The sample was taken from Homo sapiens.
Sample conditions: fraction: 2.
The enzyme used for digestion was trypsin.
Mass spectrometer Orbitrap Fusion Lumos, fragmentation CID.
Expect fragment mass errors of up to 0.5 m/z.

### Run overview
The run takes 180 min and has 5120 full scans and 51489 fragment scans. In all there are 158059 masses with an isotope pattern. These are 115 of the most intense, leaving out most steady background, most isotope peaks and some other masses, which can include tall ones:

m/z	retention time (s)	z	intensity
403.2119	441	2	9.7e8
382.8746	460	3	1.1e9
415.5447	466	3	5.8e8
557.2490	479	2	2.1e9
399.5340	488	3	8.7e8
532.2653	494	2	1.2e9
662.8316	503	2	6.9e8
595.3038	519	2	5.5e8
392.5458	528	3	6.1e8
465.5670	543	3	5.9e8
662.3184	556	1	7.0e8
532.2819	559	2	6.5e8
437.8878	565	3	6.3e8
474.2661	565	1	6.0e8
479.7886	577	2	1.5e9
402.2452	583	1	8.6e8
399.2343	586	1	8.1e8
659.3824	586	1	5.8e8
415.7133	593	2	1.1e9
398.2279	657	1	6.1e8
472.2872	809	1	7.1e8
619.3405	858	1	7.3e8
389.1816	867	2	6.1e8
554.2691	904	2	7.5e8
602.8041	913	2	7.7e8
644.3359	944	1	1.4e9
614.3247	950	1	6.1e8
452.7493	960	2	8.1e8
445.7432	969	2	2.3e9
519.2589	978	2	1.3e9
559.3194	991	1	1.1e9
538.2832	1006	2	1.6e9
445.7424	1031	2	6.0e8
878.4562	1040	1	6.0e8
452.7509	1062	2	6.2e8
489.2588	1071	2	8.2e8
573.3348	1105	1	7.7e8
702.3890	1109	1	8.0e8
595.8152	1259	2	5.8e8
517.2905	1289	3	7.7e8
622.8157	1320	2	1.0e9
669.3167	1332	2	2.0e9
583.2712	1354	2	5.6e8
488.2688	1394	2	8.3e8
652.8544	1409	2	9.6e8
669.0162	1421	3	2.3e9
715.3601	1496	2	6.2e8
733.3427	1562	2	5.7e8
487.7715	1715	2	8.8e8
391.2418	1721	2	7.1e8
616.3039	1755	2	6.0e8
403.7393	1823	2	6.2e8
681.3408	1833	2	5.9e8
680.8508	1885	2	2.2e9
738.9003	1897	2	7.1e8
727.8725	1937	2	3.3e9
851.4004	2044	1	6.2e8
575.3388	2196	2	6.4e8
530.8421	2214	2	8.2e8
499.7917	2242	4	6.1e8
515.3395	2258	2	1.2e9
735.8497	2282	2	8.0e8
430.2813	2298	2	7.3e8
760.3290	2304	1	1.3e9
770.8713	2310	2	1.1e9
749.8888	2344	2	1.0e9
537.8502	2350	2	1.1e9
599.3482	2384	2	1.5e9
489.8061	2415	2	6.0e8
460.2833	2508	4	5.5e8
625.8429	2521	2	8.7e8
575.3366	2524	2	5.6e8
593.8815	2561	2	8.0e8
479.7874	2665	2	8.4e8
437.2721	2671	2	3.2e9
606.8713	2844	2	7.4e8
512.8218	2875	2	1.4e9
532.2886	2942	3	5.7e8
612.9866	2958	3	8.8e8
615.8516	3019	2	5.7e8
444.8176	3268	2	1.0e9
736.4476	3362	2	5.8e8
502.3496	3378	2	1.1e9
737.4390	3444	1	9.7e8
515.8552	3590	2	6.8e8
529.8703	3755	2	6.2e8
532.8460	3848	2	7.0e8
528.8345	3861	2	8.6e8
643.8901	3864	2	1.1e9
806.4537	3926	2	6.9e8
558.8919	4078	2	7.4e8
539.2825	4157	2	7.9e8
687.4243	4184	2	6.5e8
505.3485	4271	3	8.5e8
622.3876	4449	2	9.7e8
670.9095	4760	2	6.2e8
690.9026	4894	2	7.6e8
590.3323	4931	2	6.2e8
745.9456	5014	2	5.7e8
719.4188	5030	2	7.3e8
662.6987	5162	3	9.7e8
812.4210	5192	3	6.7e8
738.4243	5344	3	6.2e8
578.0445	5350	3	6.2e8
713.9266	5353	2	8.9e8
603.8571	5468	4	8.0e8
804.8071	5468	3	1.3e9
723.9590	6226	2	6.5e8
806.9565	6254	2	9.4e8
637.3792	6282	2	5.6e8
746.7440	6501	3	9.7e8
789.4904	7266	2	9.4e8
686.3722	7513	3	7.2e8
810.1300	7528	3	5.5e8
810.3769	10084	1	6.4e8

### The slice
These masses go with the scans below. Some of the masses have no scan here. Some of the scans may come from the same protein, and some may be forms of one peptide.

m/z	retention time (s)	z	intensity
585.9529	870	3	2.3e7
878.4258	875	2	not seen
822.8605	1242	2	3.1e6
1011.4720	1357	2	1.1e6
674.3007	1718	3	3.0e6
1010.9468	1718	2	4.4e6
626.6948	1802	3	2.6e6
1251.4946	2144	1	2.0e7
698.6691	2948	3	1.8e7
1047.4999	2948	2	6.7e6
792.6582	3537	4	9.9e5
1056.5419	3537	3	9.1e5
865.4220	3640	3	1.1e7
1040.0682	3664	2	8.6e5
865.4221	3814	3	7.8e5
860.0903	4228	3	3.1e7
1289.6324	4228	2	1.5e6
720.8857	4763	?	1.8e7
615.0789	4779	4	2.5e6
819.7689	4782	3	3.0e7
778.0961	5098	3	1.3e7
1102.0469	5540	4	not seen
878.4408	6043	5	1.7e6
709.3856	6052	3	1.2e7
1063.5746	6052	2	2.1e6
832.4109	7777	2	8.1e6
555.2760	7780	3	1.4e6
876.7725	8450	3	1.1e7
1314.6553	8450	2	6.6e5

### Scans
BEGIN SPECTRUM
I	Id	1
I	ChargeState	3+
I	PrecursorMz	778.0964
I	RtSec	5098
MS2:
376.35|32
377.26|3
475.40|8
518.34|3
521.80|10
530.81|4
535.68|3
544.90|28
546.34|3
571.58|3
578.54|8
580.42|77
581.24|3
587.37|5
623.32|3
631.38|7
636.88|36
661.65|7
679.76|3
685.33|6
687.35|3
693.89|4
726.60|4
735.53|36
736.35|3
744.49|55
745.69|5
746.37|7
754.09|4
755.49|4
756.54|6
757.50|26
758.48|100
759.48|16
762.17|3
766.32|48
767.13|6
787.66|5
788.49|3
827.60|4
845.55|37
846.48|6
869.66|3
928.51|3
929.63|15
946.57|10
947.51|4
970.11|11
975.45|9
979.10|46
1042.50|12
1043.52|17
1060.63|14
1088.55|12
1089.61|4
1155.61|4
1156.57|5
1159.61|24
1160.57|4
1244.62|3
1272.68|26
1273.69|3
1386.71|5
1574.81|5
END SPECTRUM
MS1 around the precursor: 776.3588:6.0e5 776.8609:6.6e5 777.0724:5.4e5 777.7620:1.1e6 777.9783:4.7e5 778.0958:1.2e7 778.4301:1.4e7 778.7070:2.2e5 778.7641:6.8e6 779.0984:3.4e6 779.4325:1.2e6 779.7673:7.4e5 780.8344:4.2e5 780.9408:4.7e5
Candidates, best first:
1. [+229.1629]-SNSLSEQLAINTSPDAVK[+229.1629] (99%)
From: FK506-binding protein 15 (FKBP15, Q5T1M5)
Ions assigned:
- y(1), 376.35
- y(2), 475.40
- y(3), 546.34
- y(5), 758.48
- y(6), 845.55
- y(7), 946.57
- y(8), 1060.63
- y(8)^2+, 530.81
- y(9)^2+, 587.37
- b(3), 518.34
- b(4), 631.38
- b(7), 975.45
- b(8), 1088.55
- b(8)^2+, 544.90
- b(9), 1159.61
- b(9)^2+, 580.42
- b(10), 1272.68
- b(10)^2+, 636.88
- b(11), 1386.71
- b(11)^2+, 693.89
- b(12)^2+, 744.49
- b(13), 1574.81
- b(16)^2+, 929.63
- b(17)^2+, 979.10
- y(7)-H2O, 928.51
- y(8)-H2O, 1042.50
- y(8)-NH3, 1043.52
- b(12)-H2O^2+, 735.53
- b(17)-H2O^2+, 970.11
- y(1) 13C, 377.26
- y(5) 13C, 759.48
- y(6) 13C, 846.48
- b(8) 13C, 1089.61
- b(9) 13C, 1160.57
- b(10) 13C, 1273.69

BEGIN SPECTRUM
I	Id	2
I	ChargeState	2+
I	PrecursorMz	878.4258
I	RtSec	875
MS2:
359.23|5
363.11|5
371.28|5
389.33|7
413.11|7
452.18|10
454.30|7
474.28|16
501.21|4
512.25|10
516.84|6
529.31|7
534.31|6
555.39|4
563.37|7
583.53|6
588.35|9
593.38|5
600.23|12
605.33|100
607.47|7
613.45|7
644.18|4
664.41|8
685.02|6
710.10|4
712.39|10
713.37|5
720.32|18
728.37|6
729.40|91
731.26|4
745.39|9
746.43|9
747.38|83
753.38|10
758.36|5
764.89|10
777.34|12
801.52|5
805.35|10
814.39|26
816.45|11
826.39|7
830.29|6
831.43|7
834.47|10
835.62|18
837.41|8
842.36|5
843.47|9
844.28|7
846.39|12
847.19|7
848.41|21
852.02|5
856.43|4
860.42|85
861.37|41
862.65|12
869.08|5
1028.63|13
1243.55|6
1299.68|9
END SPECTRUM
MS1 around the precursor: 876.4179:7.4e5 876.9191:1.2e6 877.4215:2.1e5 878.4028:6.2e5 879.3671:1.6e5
Candidates, best first:
1. [+229.1629]-EESHSNDQSPQIR (90%)
From: Echinoderm microtubule-associated protein-like 4 (EML4, Q9HC35)
Ions assigned:
- y(5), 600.23
- y(6), 728.37
- y(7), 843.47
- b(1), 359.23
- b(4), 712.39
- b(7), 1028.63
- b(9), 1243.55
- y(7)-NH3, 826.39
- b(4) 13C, 713.37

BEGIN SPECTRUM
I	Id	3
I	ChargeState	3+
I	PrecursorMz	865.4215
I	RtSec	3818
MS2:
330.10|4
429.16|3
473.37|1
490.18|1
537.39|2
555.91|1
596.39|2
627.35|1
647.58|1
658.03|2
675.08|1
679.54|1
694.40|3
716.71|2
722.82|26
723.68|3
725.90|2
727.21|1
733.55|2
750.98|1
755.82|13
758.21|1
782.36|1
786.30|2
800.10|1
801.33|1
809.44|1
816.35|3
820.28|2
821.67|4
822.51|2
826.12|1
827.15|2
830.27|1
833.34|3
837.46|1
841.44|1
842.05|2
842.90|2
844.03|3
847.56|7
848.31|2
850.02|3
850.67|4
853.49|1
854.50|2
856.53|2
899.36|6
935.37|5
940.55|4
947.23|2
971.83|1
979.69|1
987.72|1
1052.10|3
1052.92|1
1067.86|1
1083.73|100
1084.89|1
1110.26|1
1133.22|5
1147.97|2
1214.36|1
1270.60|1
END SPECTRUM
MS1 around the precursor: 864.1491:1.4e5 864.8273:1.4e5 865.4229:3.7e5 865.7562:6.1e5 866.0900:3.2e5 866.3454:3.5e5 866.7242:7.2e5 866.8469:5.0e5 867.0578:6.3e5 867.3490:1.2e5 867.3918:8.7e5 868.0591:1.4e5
Candidates, best first:
1. [+42.0106]-SAEVPEAASAEEQK[+229.1629]EM[+15.9949]EDK[+229.1629] (99%)
From: cAMP-regulated phosphoprotein 19 (ARPP19, P56211)
Ions assigned:
- y(9)^2+, 820.28
- y(11)^2+, 899.36
- y(15)^2+, 1083.73
- y(15)^3+, 722.82
- y(16)^2+, 1133.22
- b(3), 330.10
- b(4), 429.16
- b(14)^2+, 850.02
- y(16)^3+ or y(8)^2+, 755.82

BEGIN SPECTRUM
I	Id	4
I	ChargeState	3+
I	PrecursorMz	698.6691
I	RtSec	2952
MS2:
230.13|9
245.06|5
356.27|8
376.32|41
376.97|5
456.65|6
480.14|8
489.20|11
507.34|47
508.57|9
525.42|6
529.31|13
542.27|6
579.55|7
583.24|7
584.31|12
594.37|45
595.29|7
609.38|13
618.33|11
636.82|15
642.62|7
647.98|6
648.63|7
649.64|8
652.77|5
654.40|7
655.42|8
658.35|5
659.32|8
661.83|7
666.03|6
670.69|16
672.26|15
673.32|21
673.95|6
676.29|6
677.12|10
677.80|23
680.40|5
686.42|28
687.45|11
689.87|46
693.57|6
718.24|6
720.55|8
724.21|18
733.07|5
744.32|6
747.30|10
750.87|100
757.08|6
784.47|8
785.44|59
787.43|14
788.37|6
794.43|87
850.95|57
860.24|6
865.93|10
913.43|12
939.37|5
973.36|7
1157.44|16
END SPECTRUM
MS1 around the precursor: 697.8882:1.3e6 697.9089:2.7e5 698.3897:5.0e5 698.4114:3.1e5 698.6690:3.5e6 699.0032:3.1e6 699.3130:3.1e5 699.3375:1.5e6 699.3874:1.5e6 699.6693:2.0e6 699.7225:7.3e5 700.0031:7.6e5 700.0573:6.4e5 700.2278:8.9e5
Candidates, best first:
1. [+229.1629]-AQPEEEDEDEVSMK[+229.1629] (99%)
From: FK506-binding protein 15 (FKBP15, Q5T1M5)
Ions assigned:
- y(1), 376.32
- y(2), 507.34
- y(3), 594.37
- y(4), 693.57
- y(10)^2+, 720.55
- b(4), 655.42
- b(5), 784.47
- b(6), 913.43
- b(8), 1157.44
- b(9)^2+, 636.82
- b(11)^2+, 750.87
- b(12)^2+, 794.43
- b(13)-H2O^2+, 850.95
- y(3) 13C, 595.29

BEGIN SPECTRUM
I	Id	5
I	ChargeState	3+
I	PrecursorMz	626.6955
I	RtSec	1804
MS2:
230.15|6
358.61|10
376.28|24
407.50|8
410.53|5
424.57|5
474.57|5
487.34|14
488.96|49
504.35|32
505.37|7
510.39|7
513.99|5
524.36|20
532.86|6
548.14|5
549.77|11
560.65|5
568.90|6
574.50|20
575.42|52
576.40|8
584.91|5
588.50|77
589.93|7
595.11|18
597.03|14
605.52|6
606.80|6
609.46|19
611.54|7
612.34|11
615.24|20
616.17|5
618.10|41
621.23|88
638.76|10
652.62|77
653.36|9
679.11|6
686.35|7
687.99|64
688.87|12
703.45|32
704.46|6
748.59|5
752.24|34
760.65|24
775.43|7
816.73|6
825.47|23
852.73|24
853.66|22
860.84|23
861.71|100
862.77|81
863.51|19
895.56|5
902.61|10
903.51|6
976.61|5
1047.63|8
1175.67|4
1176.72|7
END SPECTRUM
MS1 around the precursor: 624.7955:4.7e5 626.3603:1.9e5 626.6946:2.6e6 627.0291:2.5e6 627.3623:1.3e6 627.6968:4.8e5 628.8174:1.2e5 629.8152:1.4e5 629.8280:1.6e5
Candidates, best first:
1. [+229.1629]-EK[+229.1629]MEAQQAQK[+229.1629] (99%)
From: A-kinase anchor protein 12 (AKAP12, Q02952)
Ions assigned:
- y(1), 376.28
- y(2), 504.35
- y(3), 575.42
- y(4), 703.45
- y(6), 902.61
- y(9)^2+, 760.65
- b(2)^2+, 358.61
- b(4), 976.61
- b(4)^2+, 488.96
- b(5), 1047.63
- b(5)^2+, 524.36
- b(6), 1175.67
- b(6)^2+, 588.50
- b(7)^2+, 652.62
- b(8)^2+, 687.99
- b(9)^2+, 752.24
- y(2)-NH3, 487.34
- y(4)-NH3, 686.35
- y(2) 13C, 505.37
- y(3) 13C, 576.40
- y(4) 13C, 704.46
- y(6) 13C, 903.51

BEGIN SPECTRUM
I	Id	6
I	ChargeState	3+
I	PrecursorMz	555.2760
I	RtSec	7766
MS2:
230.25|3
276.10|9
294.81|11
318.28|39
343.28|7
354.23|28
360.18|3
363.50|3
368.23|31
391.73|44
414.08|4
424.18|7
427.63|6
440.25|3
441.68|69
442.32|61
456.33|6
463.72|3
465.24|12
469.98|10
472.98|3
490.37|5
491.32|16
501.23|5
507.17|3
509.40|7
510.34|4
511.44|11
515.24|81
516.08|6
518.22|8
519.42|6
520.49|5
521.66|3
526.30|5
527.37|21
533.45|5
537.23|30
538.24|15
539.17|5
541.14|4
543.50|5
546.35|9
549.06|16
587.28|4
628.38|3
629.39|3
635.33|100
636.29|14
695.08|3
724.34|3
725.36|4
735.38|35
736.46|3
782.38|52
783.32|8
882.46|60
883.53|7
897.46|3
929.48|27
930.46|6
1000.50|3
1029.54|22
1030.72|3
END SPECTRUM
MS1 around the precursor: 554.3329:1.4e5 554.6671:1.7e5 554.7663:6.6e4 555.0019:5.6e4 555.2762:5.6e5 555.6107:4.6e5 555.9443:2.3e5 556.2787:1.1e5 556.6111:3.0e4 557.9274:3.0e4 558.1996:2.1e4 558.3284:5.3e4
Candidates, best first:
1. [+229.1629]-TC[+57.0215]PFFFPFDTR (99%)
From: E3 ubiquitin-protein ligase TRIP12 (TRIP12, Q14669)
Ions assigned:
- y(2), 276.10
- y(4), 538.24
- y(5), 635.33
- y(5)^2+, 318.28
- y(6), 782.38
- y(6)^2+, 391.73
- y(7), 929.48
- y(7)^2+, 465.24
- y(9)^2+, 587.28
- b(2), 491.32
- b(3)^2+, 294.81
- b(4), 735.38
- b(4)^2+, 368.23
- b(5), 882.46
- b(5)^2+, 441.68
- b(6), 1029.54
- b(6)^2+, 515.24
- y(4) 13C, 539.17
- y(5) 13C, 636.29
- y(6) 13C, 783.32
- b(5) 13C, 883.53
- y(7) 13C, 930.46
- b(6) 13C, 1030.72

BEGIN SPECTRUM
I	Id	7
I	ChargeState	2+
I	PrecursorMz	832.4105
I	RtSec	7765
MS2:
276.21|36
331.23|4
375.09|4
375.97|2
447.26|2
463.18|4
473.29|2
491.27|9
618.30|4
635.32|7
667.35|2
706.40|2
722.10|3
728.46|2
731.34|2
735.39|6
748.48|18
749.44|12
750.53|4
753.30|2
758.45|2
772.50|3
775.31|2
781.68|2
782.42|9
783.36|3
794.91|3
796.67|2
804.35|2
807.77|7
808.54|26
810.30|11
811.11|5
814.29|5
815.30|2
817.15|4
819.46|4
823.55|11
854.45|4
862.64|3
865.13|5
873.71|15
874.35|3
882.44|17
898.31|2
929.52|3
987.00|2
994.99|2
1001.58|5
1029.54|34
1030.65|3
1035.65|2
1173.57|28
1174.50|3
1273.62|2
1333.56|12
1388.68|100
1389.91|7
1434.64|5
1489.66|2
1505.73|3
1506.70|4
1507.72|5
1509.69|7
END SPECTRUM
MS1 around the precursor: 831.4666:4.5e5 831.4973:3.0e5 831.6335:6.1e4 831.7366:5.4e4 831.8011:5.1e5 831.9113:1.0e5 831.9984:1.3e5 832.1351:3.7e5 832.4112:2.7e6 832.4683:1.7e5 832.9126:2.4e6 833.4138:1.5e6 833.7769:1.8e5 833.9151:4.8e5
Same neutral mass as scan 6, in a different charge state and at about the same time. The peaks in common include scan 6's b(2), b(4), b(5), b(6), y(2), y(5), y(6) and y(7).
Candidates, best first:
1. [+229.1629]-TC[+57.0215]PFFFPFDTR (99%)
From: E3 ubiquitin-protein ligase TRIP12 (TRIP12, Q14669)
Ions assigned:
- y(2), 276.21
- y(5), 635.32
- y(6), 782.42
- y(7), 929.52
- y(9), 1173.57
- y(10), 1333.56
- b(1), 331.23
- b(2), 491.27
- b(4), 735.39
- b(5), 882.44
- b(6), 1029.54
- b(8), 1273.62
- b(9), 1388.68
- b(10), 1489.66
- y(5)-NH3, 618.30
- b(2)-H2O, 473.29
- a(2), 463.18
- a(5), 854.45
- a(6), 1001.58
- precursor-H2O^2+, 823.55
- y(6) 13C, 783.36
- b(6) 13C, 1030.65
- y(9) 13C, 1174.50

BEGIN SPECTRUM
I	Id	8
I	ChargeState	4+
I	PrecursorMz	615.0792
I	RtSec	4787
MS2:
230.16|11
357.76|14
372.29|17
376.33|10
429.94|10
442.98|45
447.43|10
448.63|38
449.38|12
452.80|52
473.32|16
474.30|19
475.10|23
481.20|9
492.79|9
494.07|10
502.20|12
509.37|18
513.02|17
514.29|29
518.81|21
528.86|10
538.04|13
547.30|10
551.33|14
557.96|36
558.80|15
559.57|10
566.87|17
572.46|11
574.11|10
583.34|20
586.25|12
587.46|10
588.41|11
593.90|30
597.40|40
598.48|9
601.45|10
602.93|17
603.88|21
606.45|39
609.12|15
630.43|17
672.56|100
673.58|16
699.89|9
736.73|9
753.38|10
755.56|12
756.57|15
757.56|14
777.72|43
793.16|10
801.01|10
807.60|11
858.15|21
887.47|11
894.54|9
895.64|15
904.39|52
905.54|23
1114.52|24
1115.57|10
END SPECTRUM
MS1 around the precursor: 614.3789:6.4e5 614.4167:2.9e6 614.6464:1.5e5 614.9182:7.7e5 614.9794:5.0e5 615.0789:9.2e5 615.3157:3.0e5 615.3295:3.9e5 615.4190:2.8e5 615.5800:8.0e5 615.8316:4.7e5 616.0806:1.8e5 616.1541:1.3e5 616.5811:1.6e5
Candidates, best first:
1. [+229.1629]-SQGQLNEK[+229.1629]PLPEGWEMR (99%)
From: E3 ubiquitin-protein ligase Itchy homolog (ITCH, Q96J02)
Ions assigned:
- y(7), 904.39
- y(7)^2+, 452.80
- y(8)^2+, 509.37
- y(9), 1114.52
- y(9)^2+, 557.96
- y(10)^2+, 736.73
- y(11)^2+, 801.01
- y(12)^2+, 858.15
- b(3), 502.20
- b(4), 630.43
- b(8)^2+, 672.56
- b(10)^2+, 777.72
- a(3), 474.30
- y(7) 13C, 905.54
- y(9) 13C, 1115.57

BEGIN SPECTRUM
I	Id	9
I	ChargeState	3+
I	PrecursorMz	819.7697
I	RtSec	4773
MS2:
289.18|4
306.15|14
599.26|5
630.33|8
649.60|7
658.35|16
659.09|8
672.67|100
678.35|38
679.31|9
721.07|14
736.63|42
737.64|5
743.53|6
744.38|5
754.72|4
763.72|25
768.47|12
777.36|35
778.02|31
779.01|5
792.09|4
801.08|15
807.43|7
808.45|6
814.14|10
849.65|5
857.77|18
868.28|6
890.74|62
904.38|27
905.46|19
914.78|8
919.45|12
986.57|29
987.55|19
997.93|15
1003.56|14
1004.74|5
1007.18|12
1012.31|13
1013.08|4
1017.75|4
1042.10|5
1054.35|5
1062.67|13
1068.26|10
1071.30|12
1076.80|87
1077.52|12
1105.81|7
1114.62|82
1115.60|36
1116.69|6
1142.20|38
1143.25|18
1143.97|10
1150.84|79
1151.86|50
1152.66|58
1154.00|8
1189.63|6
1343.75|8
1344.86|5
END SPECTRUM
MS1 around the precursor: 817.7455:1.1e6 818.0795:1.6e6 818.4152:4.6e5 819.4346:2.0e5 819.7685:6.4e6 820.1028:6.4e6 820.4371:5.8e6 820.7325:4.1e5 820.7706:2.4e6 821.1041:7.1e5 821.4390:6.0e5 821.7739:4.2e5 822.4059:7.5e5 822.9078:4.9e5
Same neutral mass as scan 8, in a different charge state and at about the same time. Recurring here: scan 8's b(4), b(8)^2+, b(10)^2+, y(7), y(9), y(10)^2+ and y(11)^2+.
Candidates, best first:
1. [+229.1629]-SQGQLNEK[+229.1629]PLPEGWEMR (99%)
From: E3 ubiquitin-protein ligase Itchy homolog (ITCH, Q96J02)
Ions assigned:
- y(2), 306.15
- y(5), 678.35
- y(6), 807.43
- y(7), 904.38
- y(9), 1114.62
- y(10)^2+, 736.63
- y(11)^2+, 801.08
- y(13)^2+, 914.78
- y(15)^2+, 1007.18
- y(16)^2+, 1071.30
- b(4), 630.33
- b(5), 743.53
- b(7), 986.57
- b(8), 1343.75
- b(8)^2+, 672.67
- b(9)^2+, 721.07
- b(10)^2+, 777.36
- b(12)^2+, 890.74
- b(13)^2+, 919.45
- b(14)^2+, 1012.31
- b(15)^2+, 1076.80
- b(16)^2+, 1142.20
- y(11)-H2O^2+, 792.09
- b(10)-H2O^2+, 768.47
- precursor-H2O^3+, 814.14
- y(5) 13C, 679.31
- y(7) 13C, 905.46
- b(7) 13C, 987.55
- y(9) 13C, 1115.60
- b(8) 13C, 1344.86

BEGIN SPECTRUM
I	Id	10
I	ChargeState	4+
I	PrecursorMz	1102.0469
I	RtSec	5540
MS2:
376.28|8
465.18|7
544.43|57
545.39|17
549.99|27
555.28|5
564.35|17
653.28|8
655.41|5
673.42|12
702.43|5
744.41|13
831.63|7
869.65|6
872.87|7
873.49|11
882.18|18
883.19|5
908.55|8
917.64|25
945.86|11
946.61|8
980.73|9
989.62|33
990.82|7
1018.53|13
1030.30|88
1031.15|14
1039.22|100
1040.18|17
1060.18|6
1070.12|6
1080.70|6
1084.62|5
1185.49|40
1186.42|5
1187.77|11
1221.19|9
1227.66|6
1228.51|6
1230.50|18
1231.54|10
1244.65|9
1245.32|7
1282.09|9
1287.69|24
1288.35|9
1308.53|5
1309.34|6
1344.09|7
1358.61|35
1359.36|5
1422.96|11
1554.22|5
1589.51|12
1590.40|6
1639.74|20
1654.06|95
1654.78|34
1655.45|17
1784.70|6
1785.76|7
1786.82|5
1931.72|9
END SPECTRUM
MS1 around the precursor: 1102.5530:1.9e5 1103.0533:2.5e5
Candidates, best first:
1. [+229.1629]-TEEQK[+229.1629]TEVEETAGSVPAEELVEM[+15.9949]DAEPQEAEPAK[+229.1629] picked at isotope +1 (95%)
From: A-kinase anchor protein 12 (AKAP12, Q02952)
Ions assigned:
- y(1), 376.28
- y(3), 544.43
- y(4), 673.42
- y(5), 744.41
- y(6), 873.49
- y(8)^2+, 549.99
- y(9), 1227.66
- b(7)^2+, 653.28
- b(8)^2+, 702.43
- b(10)^2+, 831.63
- b(11)^2+, 882.18
- b(12)^2+, 917.64
- b(13)^2+, 945.86
- b(14)^2+, 989.62
- b(15)^2+, 1039.22
- b(18)^2+, 1187.77
- b(20)^2+, 1308.53
- b(21)^2+, 1358.61
- b(22)^2+, 1422.96
- b(24)^2+, 1554.22
- b(25)^2+, 1589.51
- b(26)^2+, 1654.06
- y(4)-H2O, 655.41
- b(7)-NH3, 1287.69
- b(14)-H2O^2+, 980.73
- y(3) 13C, 545.39

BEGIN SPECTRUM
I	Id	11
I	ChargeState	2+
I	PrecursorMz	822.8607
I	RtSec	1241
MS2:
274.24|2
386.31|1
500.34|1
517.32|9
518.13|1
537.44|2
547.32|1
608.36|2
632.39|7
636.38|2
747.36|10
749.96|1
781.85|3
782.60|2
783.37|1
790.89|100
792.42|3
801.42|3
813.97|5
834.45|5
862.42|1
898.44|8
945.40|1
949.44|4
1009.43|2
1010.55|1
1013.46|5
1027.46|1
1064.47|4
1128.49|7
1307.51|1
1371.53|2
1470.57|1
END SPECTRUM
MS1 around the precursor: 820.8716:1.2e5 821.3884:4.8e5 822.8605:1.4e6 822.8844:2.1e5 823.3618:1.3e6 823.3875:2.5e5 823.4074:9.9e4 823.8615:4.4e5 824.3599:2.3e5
Candidates, best first: unassigned

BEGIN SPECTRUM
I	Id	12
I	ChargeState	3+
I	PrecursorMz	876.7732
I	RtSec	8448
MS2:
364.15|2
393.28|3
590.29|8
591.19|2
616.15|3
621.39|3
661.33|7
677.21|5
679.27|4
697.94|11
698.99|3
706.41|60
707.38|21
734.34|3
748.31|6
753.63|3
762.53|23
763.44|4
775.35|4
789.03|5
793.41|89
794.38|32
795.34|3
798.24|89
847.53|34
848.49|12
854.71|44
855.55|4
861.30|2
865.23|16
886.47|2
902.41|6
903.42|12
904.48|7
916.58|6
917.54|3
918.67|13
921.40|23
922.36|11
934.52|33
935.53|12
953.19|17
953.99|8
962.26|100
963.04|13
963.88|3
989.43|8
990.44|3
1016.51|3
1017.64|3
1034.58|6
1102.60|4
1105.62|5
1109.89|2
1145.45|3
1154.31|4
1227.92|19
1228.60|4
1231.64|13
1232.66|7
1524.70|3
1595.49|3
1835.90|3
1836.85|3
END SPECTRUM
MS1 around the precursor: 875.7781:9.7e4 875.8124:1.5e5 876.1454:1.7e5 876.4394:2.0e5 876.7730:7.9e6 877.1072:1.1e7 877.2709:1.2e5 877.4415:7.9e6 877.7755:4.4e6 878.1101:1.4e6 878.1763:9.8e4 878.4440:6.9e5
Candidates, best first:
1. [+229.1629]-FEDLLSPAEYEALQSPSEAFR (99%)
From: DNA-directed RNA polymerase I subunit RPA49 (POLR1E, Q9GZS1)
Ions assigned:
- y(3), 393.28
- y(6), 706.41
- y(7), 793.41
- y(8), 921.40
- y(9), 1034.58
- y(10), 1105.62
- b(3), 621.39
- b(4), 734.34
- b(5), 847.53
- b(6), 934.52
- b(8), 1102.60
- b(9), 1231.64
- b(10)^2+, 697.94
- b(11)^2+, 762.53
- b(12)^2+, 798.24
- b(13)^2+, 854.71
- b(14), 1835.90
- b(14)^2+, 918.67
- b(15)^2+, 962.26
- b(19)^2+, 1154.31
- b(20)^2+, 1227.92
- y(7)-H2O, 775.35
- y(8)-H2O, 903.42
- y(9)-H2O, 1016.51
- b(6)-H2O, 916.58
- b(12)-H2O^2+, 789.03
- b(15)-H2O^2+, 953.19
- y(6) 13C, 707.38
- y(7) 13C, 794.38
- b(5) 13C, 848.49
- b(6)-H2O 13C, 917.54
- y(8) 13C, 922.36
- b(6) 13C, 935.53
- b(9) 13C, 1232.66
- b(14) 13C, 1836.85

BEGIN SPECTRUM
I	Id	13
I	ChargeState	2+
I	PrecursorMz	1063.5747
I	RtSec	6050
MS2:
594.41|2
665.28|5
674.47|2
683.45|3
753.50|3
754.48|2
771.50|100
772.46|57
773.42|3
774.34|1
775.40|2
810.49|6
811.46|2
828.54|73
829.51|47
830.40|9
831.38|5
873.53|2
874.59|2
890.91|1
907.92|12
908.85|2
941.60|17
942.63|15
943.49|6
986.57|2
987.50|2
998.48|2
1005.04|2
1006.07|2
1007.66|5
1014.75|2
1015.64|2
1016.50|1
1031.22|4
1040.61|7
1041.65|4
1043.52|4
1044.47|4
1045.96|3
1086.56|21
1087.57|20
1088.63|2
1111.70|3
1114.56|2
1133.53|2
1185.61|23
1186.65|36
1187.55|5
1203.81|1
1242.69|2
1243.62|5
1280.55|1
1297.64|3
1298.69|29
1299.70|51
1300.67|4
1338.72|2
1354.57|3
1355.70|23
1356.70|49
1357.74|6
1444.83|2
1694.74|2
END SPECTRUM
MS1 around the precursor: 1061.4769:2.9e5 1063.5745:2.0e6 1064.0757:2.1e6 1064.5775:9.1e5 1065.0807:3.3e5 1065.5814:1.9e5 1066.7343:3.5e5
Candidates, best first:
1. [+42.0106]-AGAAPTTAFGQAVIGPPGSGK[+229.1629] (99%)
From: GPN-loop GTPase 2 (GPN2, Q9H9Y4)
Ions assigned:
- y(5), 674.47
- y(6), 771.50
- y(7), 828.54
- y(8), 941.60
- y(9), 1040.61
- y(10), 1111.70
- y(17)^2+, 907.92
- b(8), 683.45
- b(9), 830.40
- b(11), 1015.64
- b(12), 1086.56
- b(13), 1185.61
- b(14), 1298.69
- b(15), 1355.70
- y(6)-H2O, 753.50
- y(7)-H2O, 810.49
- b(7)-H2O, 594.41
- b(8)-H2O, 665.28
- b(11)-NH3, 998.48
- b(15)-NH3, 1338.72
- a(11), 987.50
- y(6) 13C, 772.46
- y(7) 13C, 829.51
- b(9) 13C, 831.38
- b(11) 13C, 1016.50
- y(9) 13C, 1041.65

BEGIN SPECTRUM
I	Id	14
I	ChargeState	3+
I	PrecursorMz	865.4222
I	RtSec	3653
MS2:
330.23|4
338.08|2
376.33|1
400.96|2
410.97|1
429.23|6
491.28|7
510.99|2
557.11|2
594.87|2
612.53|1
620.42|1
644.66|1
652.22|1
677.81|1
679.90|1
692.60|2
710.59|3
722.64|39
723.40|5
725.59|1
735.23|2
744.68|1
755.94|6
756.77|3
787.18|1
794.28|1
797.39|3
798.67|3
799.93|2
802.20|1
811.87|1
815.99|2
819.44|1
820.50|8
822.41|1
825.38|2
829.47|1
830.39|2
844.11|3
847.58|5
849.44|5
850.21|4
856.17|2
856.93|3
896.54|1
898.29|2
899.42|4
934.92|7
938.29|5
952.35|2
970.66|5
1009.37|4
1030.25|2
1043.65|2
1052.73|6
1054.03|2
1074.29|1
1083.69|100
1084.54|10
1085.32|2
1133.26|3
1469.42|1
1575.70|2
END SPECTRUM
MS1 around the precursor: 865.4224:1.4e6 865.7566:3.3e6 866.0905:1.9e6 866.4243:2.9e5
Same precursor as scan 3, but 3 min earlier. Shared peaks include that scan's b(3), b(4), y(9)^2+, y(11)^2+, y(15)^2+, y(15)^3+ and y(16)^2+.
Candidates, best first:
1. [+42.0106]-SAEVPEAASAEEQK[+229.1629]EM[+15.9949]EDK[+229.1629] (99%)
From: cAMP-regulated phosphoprotein 19 (ARPP19, P56211)
Ions assigned:
- y(2), 491.28
- y(9)^2+, 820.50
- y(10)^2+, 856.17
- y(11)^2+, 899.42
- y(12)^2+, 934.92
- y(13)^2+, 970.66
- y(15)^2+, 1083.69
- y(15)^3+, 722.64
- y(16)^2+, 1133.26
- b(3), 330.23
- b(4), 429.23
- b(8), 797.39
- b(17)^2+, 1052.73

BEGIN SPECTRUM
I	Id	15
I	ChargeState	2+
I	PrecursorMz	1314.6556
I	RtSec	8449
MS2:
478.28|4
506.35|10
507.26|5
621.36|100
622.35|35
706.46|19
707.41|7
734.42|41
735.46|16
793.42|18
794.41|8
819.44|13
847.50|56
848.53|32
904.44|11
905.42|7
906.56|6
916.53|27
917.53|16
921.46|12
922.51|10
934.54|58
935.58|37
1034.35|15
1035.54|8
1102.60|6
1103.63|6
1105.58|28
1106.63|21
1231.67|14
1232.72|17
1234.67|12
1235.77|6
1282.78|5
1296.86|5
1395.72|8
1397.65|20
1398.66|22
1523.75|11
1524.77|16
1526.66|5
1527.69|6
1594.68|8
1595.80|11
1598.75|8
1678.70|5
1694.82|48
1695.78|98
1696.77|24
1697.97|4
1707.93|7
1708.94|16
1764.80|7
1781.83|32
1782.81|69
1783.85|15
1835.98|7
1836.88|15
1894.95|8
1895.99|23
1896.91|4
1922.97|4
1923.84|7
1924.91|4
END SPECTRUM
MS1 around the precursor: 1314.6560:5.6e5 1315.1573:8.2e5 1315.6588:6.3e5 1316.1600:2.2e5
Same neutral mass as scan 12, at another charge and at about the same time. The peaks in common include that scan's b(5), b(6), b(8), b(9), b(14), y(7), y(8) and y(10).
Candidates, best first:
1. [+229.1629]-FEDLLSPAEYEALQSPSEAFR (99%)
From: DNA-directed RNA polymerase I subunit RPA49 (POLR1E, Q9GZS1)
Ions assigned:
- y(7), 793.42
- y(8), 921.46
- y(10), 1105.58
- y(11), 1234.67
- y(12), 1397.65
- y(13), 1526.66
- y(15), 1694.82
- y(16), 1781.83
- y(17), 1894.95
- b(2), 506.35
- b(3), 621.36
- b(4), 734.42
- b(5), 847.50
- b(6), 934.54
- b(8), 1102.60
- b(9), 1231.67
- b(11), 1523.75
- b(12), 1594.68
- b(13), 1707.93
- b(14), 1835.98
- b(15), 1922.97
- y(8)-NH3, 904.44
- y(16)-NH3, 1764.80
- b(6)-H2O, 916.53
- a(2), 478.28
- a(5), 819.44
- y(6) or a(4), 706.46
- b(2) 13C, 507.26
- b(3) 13C, 622.35
- b(4) 13C, 735.46
- y(7) 13C, 794.41
- b(5) 13C, 848.53
- y(8)-NH3 13C, 905.42
- b(6)-H2O 13C, 917.53
- b(6) 13C, 935.58
- y(10) 13C, 1106.63
- y(11) 13C, 1235.77
- y(12) 13C, 1398.66

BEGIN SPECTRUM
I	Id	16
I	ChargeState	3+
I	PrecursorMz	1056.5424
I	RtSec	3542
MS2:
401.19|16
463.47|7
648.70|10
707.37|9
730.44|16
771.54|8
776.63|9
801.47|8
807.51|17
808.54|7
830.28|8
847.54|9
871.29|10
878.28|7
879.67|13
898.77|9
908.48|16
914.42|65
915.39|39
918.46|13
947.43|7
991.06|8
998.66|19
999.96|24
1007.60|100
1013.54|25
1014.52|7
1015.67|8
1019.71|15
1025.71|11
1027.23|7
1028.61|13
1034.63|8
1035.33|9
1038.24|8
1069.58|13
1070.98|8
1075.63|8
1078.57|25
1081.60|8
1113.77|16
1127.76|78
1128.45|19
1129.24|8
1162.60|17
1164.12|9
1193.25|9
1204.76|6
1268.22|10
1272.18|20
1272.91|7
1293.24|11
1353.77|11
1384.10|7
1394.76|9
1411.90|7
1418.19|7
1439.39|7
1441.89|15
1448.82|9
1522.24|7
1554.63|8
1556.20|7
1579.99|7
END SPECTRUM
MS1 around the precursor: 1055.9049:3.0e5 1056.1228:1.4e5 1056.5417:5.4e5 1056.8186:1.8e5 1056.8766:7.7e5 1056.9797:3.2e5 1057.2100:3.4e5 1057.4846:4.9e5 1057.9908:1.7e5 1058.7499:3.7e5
Candidates, best first:
1. [+229.1629]-K[+229.1629]VDC[+57.0215]PGPGSGAEGSGPGSVVPGSSGVGTPR (90%)
From: Transcription initiation factor TFIID subunit 4 (TAF4, O00268)
Ions assigned:
- y(10), 914.42
- y(11), 1013.54
- y(15), 1353.77
- y(18), 1554.63
- y(20)^2+, 878.28
- y(24)^2+, 1027.23
- b(3), 801.47
- b(3)^2+, 401.19
- b(10)^2+, 707.37
- b(12)^2+, 807.51
- b(14)^2+, 879.67
- b(18)^2+, 1028.61
- b(20)^2+, 1127.76
- b(22)^2+, 1204.76
- b(28)^2+, 1448.82
- b(16)-H2O^2+, 947.43
- b(18)-H2O^2+, 1019.71
- y(10) 13C, 915.39
- y(11) 13C, 1014.52

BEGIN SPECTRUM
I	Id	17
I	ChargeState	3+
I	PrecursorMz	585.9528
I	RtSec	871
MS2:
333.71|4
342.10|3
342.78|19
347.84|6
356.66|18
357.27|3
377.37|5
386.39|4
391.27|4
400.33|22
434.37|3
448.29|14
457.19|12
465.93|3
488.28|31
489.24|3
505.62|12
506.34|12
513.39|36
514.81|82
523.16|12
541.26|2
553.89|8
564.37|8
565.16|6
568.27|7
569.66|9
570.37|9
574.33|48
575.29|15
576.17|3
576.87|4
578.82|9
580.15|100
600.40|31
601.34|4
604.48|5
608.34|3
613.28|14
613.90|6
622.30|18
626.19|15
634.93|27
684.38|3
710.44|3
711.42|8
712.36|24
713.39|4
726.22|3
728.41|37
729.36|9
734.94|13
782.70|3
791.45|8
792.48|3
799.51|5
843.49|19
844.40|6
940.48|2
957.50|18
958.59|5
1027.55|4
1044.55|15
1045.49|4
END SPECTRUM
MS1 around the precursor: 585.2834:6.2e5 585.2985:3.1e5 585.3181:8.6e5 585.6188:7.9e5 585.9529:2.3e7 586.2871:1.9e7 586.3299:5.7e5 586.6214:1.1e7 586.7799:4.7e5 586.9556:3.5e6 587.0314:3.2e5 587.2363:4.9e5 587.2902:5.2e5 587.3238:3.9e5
The same neutral mass as scan 2, in a different charge state and at about the same time. Shared peaks include that scan's b(4), y(5), y(6) and y(7).
Candidates, best first:
1. [+229.1629]-EESHSNDQSPQIR (99%)
From: Echinoderm microtubule-associated protein-like 4 (EML4, Q9HC35)
Ions assigned:
- y(4), 513.39
- y(5), 600.40
- y(6), 728.41
- y(7), 843.49
- y(8), 957.50
- y(9), 1044.55
- y(9)^2+, 523.16
- y(11)^2+, 634.93
- b(2), 488.28
- b(4), 712.36
- b(4)^2+, 356.66
- b(5), 799.51
- b(5)^2+, 400.33
- b(6)^2+, 457.19
- b(7)^2+, 514.81
- b(8)^2+, 578.82
- b(9)^2+, 622.30
- b(11)^2+, 734.94
- b(12)^2+, 791.45
- y(6)-H2O, 710.44
- y(6)-NH3, 711.42
- y(8)-NH3, 940.48
- y(9)-NH3, 1027.55
- b(6)-H2O^2+, 448.29
- b(9)-H2O^2+, 613.28
- a(4), 684.38
- precursor-H2O^3+, 580.15
- b(2) 13C, 489.24
- y(5) 13C, 601.34
- b(4) 13C, 713.39
- y(6) 13C, 729.36
- y(7) 13C, 844.40
- y(8) 13C, 958.59
- y(9) 13C, 1045.49

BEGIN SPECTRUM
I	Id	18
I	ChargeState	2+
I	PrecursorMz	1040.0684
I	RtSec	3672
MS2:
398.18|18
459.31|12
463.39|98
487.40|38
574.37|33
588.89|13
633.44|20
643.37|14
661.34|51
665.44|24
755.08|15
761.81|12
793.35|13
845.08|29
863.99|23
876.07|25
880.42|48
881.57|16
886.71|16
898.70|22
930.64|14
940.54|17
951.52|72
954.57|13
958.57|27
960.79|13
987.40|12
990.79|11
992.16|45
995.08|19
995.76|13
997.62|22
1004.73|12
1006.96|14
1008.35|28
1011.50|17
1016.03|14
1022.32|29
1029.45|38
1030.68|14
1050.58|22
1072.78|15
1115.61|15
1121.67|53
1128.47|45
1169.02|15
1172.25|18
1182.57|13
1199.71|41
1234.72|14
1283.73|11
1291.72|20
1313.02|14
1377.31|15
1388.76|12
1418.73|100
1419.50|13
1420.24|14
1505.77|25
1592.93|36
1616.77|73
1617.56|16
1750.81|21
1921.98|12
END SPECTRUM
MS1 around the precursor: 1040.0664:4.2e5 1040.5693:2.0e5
Candidates, best first:
1. [+229.1629]-VSASSPSLAVASQSDSK[+229.1629] (99%)
From: Glucocorticoid receptor (NR3C1, P04150)
Ions assigned:
- y(2), 463.39
- y(4), 665.44
- y(5), 793.35
- y(6), 880.42
- y(7), 951.52
- y(8), 1050.58
- y(9), 1121.67
- y(10), 1234.72
- y(12), 1418.73
- y(13), 1505.77
- y(14), 1592.93
- y(16), 1750.81
- y(16)^2+, 876.07
- b(3), 487.40
- b(4), 574.37
- b(5), 661.34
- b(8), 958.57
- b(9), 1029.45
- b(10), 1128.47
- b(11), 1199.71
- b(15), 1616.77
- b(2)-H2O, 398.18
- b(5)-H2O, 643.37
- b(8)-H2O, 940.54
- b(9)-H2O, 1011.50
- a(3), 459.31
- a(5), 633.44
- y(6) 13C, 881.57

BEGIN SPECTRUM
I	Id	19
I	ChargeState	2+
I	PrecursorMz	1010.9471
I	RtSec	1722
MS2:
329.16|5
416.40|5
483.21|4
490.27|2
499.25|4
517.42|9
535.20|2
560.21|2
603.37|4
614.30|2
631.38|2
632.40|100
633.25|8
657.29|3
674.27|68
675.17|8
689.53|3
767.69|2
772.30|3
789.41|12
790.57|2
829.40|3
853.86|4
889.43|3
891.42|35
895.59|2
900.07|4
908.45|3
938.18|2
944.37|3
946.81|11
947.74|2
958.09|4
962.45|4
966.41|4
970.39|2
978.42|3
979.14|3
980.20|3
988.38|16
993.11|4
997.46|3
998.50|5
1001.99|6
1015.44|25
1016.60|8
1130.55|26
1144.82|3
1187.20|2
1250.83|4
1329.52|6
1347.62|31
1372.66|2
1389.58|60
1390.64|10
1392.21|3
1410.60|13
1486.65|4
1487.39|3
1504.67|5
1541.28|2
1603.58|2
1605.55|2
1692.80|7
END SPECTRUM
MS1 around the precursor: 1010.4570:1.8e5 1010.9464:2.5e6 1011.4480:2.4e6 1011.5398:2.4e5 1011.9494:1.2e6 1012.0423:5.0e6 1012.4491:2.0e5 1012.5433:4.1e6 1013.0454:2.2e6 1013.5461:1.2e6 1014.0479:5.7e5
Candidates, best first:
1. [+229.1629]-VSTN[+0.9840]GSDDPEDAGAGENR (98%)
From: E3 ubiquitin-protein ligase Itchy homolog (ITCH, Q96J02)
Ions assigned:
- y(6), 603.37
- y(7), 674.27
- y(8), 789.41
- y(10), 1015.44
- y(11), 1130.55
- y(14), 1389.58
- y(15), 1504.67
- y(17), 1692.80
- b(1), 329.16
- b(2), 416.40
- b(3), 517.42
- b(4), 632.40
- b(5), 689.53
- b(7), 891.42
- b(11), 1347.62
- y(7)-NH3, 657.29
- y(8)-NH3, 772.30
- y(10)-H2O, 997.46
- y(10)-NH3, 998.50
- y(14)-NH3, 1372.66
- y(15)-H2O, 1486.65
- b(8)-H2O, 988.38
- b(11)-H2O, 1329.52
- a(8), 978.42
- precursor-H2O^2+, 1001.99
- b(4) 13C, 633.25
- y(7) 13C, 675.17
- y(8) 13C, 790.57
- y(10) 13C, 1016.60
- y(14) 13C, 1390.64

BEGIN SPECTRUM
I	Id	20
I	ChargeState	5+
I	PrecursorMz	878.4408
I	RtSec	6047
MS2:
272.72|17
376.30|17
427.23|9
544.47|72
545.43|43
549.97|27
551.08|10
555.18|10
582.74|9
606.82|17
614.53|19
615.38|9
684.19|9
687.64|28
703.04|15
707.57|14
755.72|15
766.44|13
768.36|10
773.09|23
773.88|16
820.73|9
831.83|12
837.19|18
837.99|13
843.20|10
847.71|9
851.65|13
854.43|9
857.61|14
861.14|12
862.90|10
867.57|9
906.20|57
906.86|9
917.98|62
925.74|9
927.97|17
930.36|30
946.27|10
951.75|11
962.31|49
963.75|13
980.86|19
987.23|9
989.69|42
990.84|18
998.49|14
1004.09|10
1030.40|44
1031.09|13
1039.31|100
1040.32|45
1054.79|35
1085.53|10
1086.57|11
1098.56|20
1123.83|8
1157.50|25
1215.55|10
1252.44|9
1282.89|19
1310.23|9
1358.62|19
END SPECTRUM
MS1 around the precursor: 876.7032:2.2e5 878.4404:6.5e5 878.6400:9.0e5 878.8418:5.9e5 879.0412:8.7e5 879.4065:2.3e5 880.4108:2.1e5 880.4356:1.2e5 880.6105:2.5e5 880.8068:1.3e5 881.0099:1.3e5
Candidates, best first:
1. [+229.1629]-TEEQK[+229.1629]TEVEETAGSVPAEELVEMDAEPQEAEPAK[+229.1629] (90%)
From: A-kinase anchor protein 12 (AKAP12, Q02952)
Ions assigned:
- y(1), 376.30
- y(3), 544.47
- y(3)^2+, 272.72
- y(8), 1098.56
- y(8)^2+, 549.97
- y(9)^2+, 614.53
- y(11)^2+, 707.57
- y(12)^2+, 773.09
- b(13)^2+, 946.27
- b(14)^2+, 989.69
- b(15)^2+, 1039.31
- b(19)^2+, 1252.44
- b(21)^2+, 1358.62

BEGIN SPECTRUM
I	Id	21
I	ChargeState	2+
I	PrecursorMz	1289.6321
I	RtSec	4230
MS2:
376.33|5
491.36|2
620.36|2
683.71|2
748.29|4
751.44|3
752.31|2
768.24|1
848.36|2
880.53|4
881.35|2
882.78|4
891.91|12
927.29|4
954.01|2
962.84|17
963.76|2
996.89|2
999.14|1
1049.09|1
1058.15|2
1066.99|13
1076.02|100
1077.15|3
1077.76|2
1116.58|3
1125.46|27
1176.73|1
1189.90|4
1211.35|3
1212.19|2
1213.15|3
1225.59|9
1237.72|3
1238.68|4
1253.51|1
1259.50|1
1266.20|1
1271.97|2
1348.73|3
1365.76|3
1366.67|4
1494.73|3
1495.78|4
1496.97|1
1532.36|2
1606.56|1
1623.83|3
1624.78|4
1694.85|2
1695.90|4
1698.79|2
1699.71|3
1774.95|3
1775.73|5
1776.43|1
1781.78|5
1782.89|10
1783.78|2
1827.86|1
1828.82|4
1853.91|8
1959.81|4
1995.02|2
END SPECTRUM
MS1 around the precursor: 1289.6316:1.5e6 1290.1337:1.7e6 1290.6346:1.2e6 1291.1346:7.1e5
Against scan 14, the neutral mass is about 16.00 Da lighter. Shared peaks include that scan's y(2). Moved by the same mass, divided by the ion's charge: scan 14's y(11)^2+ to 891.91, y(13)^2+ to 962.84, y(15)^2+ to 1076.02, y(16)^2+ to 1125.46.
Candidates, best first:
1. [+42.0106]-SAEVPEAASAEEQK[+229.1629]EMEDK[+229.1629] (99%)
From: cAMP-regulated phosphoprotein 19 (ARPP19, P56211)
Ions assigned:
- y(1), 376.33
- y(2), 491.36
- y(3), 620.36
- y(4), 751.44
- y(5), 880.53
- y(6), 1237.72
- y(7), 1365.76
- y(8), 1494.73
- y(9), 1623.83
- y(10), 1694.85
- y(11), 1781.78
- y(11)^2+, 891.91
- y(13)^2+, 962.84
- y(15)^2+, 1076.02
- y(16)^2+, 1125.46
- y(17)^2+, 1189.90
- y(18)^2+, 1225.59
- b(14), 1698.79
- b(15), 1827.86
- y(7)-NH3, 1348.73
- y(15)-H2O^2+ or y(15)-NH3^2+, 1066.99
- y(5) 13C, 881.35

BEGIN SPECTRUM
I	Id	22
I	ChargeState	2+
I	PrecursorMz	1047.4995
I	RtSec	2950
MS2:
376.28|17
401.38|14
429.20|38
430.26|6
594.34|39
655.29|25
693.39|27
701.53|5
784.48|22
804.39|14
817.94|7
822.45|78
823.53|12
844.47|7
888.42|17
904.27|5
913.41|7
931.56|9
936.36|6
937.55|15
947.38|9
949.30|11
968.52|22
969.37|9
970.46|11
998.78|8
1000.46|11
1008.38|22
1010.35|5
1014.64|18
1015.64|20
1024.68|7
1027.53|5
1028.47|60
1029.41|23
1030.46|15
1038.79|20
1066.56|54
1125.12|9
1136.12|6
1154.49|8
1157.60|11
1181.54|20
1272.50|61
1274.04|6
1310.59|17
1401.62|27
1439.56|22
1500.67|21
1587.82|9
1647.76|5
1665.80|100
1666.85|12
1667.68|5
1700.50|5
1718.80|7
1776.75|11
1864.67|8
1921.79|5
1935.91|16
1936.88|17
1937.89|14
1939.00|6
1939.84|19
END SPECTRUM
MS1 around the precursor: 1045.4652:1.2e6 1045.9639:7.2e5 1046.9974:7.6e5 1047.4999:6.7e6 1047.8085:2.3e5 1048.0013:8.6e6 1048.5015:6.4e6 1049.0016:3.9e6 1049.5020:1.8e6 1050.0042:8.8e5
The same neutral mass as scan 4, at another charge and at about the same time. The peaks in common include scan 4's b(4), b(5), b(6), b(8), y(1), y(3) and y(4).
Candidates, best first:
1. [+229.1629]-AQPEEEDEDEVSMK[+229.1629] (99%)
From: FK506-binding protein 15 (FKBP15, Q5T1M5)
Ions assigned:
- y(1), 376.28
- y(3), 594.34
- y(4), 693.39
- y(5), 822.45
- y(6), 937.55
- y(7), 1066.56
- y(8), 1181.54
- y(9), 1310.59
- y(10), 1439.56
- y(12), 1665.80
- b(2), 429.20
- b(4), 655.29
- b(5), 784.48
- b(6), 913.41
- b(7), 1028.47
- b(8), 1157.60
- b(9), 1272.50
- b(10), 1401.62
- b(11), 1500.67
- b(12), 1587.82
- b(13), 1718.80
- y(5)-H2O, 804.39
- y(12)-H2O, 1647.76
- y(13)-NH3, 1776.75
- y(13)-H2O^2+, 888.42
- b(7)-H2O, 1010.35
- a(2), 401.38
- a(7), 1000.46
- precursor-H2O^2+, 1038.79
- b(2) 13C, 430.26
- y(5) 13C, 823.53
- b(7) 13C, 1029.41
- y(12) 13C, 1666.85

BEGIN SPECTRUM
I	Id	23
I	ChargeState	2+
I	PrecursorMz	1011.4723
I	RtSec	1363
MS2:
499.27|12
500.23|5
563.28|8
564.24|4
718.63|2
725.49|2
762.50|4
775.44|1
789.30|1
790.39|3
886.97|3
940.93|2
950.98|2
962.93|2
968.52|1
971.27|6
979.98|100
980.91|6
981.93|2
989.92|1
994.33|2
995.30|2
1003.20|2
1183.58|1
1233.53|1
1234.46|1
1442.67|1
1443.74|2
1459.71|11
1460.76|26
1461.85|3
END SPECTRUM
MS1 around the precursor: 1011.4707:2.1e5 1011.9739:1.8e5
Candidates, best first:
1. [+229.1629]-M[+15.9949]ADPESNQEAVNSSAAR (60%)
From: E3 ubiquitin-protein ligase TRIP12 (TRIP12, Q14669), if the peptide is right
Ions assigned:
- y(14), 1459.71
- b(3), 563.28

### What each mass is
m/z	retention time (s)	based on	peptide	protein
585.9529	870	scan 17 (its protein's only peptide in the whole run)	[+229.1629]-EESHSNDQSPQIR	EML4 (rests on one peptide)
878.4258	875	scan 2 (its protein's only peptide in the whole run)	[+229.1629]-EESHSNDQSPQIR	EML4 (rests on one peptide)
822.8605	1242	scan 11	not assigned	-
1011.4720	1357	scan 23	[+229.1629]-M[+15.9949]ADPESNQEAVNSSAAR (uncertain)	TRIP12, if the peptide is right
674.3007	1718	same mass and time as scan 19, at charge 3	[+229.1629]-VSTN[+0.9840]GSDDPEDAGAGENR	ITCH
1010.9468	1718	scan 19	[+229.1629]-VSTN[+0.9840]GSDDPEDAGAGENR	ITCH
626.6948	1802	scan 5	[+229.1629]-EK[+229.1629]MEAQQAQK[+229.1629]	AKAP12
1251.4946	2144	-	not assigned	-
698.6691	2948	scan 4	[+229.1629]-AQPEEEDEDEVSMK[+229.1629]	FKBP15
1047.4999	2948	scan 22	[+229.1629]-AQPEEEDEDEVSMK[+229.1629]	FKBP15
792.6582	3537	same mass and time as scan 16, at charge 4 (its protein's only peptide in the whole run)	[+229.1629]-K[+229.1629]VDC[+57.0215]PGPGSGAEGSGPGSVVPGSSGVGTPR	TAF4 (rests on one peptide)
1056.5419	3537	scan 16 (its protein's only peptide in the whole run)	[+229.1629]-K[+229.1629]VDC[+57.0215]PGPGSGAEGSGPGSVVPGSSGVGTPR	TAF4 (rests on one peptide)
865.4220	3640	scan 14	[+42.0106]-SAEVPEAASAEEQK[+229.1629]EM[+15.9949]EDK[+229.1629]	ARPP19
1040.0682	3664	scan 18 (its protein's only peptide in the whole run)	[+229.1629]-VSASSPSLAVASQSDSK[+229.1629]	NR3C1 (rests on one peptide)
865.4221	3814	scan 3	[+42.0106]-SAEVPEAASAEEQK[+229.1629]EM[+15.9949]EDK[+229.1629]	ARPP19
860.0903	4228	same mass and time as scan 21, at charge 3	[+42.0106]-SAEVPEAASAEEQK[+229.1629]EMEDK[+229.1629]	ARPP19
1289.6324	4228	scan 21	[+42.0106]-SAEVPEAASAEEQK[+229.1629]EMEDK[+229.1629]	ARPP19
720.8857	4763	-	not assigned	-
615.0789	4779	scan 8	[+229.1629]-SQGQLNEK[+229.1629]PLPEGWEMR	ITCH
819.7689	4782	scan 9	[+229.1629]-SQGQLNEK[+229.1629]PLPEGWEMR	ITCH
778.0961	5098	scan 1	[+229.1629]-SNSLSEQLAINTSPDAVK[+229.1629]	FKBP15
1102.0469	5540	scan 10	[+229.1629]-TEEQK[+229.1629]TEVEETAGSVPAEELVEM[+15.9949]DAEPQEAEPAK[+229.1629] picked at isotope +1	AKAP12
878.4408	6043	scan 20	[+229.1629]-TEEQK[+229.1629]TEVEETAGSVPAEELVEMDAEPQEAEPAK[+229.1629]	AKAP12
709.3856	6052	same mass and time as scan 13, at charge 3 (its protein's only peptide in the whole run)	[+42.0106]-AGAAPTTAFGQAVIGPPGSGK[+229.1629]	GPN2 (rests on one peptide)
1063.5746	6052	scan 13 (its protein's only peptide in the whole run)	[+42.0106]-AGAAPTTAFGQAVIGPPGSGK[+229.1629]	GPN2 (rests on one peptide)
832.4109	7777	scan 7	[+229.1629]-TC[+57.0215]PFFFPFDTR	TRIP12
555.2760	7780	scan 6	[+229.1629]-TC[+57.0215]PFFFPFDTR	TRIP12
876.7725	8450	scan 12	[+229.1629]-FEDLLSPAEYEALQSPSEAFR	POLR1E
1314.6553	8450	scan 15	[+229.1629]-FEDLLSPAEYEALQSPSEAFR	POLR1E

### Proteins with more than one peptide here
- Scans 1, 4 and 22: 2 peptides of FK506-binding protein 15 (FKBP15, Q5T1M5). These scans cover residues 344-361 and 1184-1197 of its 1219 residues.
- Scans 5, 10 and 20: 2 peptides of A-kinase anchor protein 12 (AKAP12, Q02952). These scans cover residues 428-461 and 858-867 of its 1782 residues.
- Scans 8, 9 and 19: 2 peptides of E3 ubiquitin-protein ligase Itchy homolog (ITCH, Q96J02). These scans cover residues 216-233 and 471-487 of its 903 residues.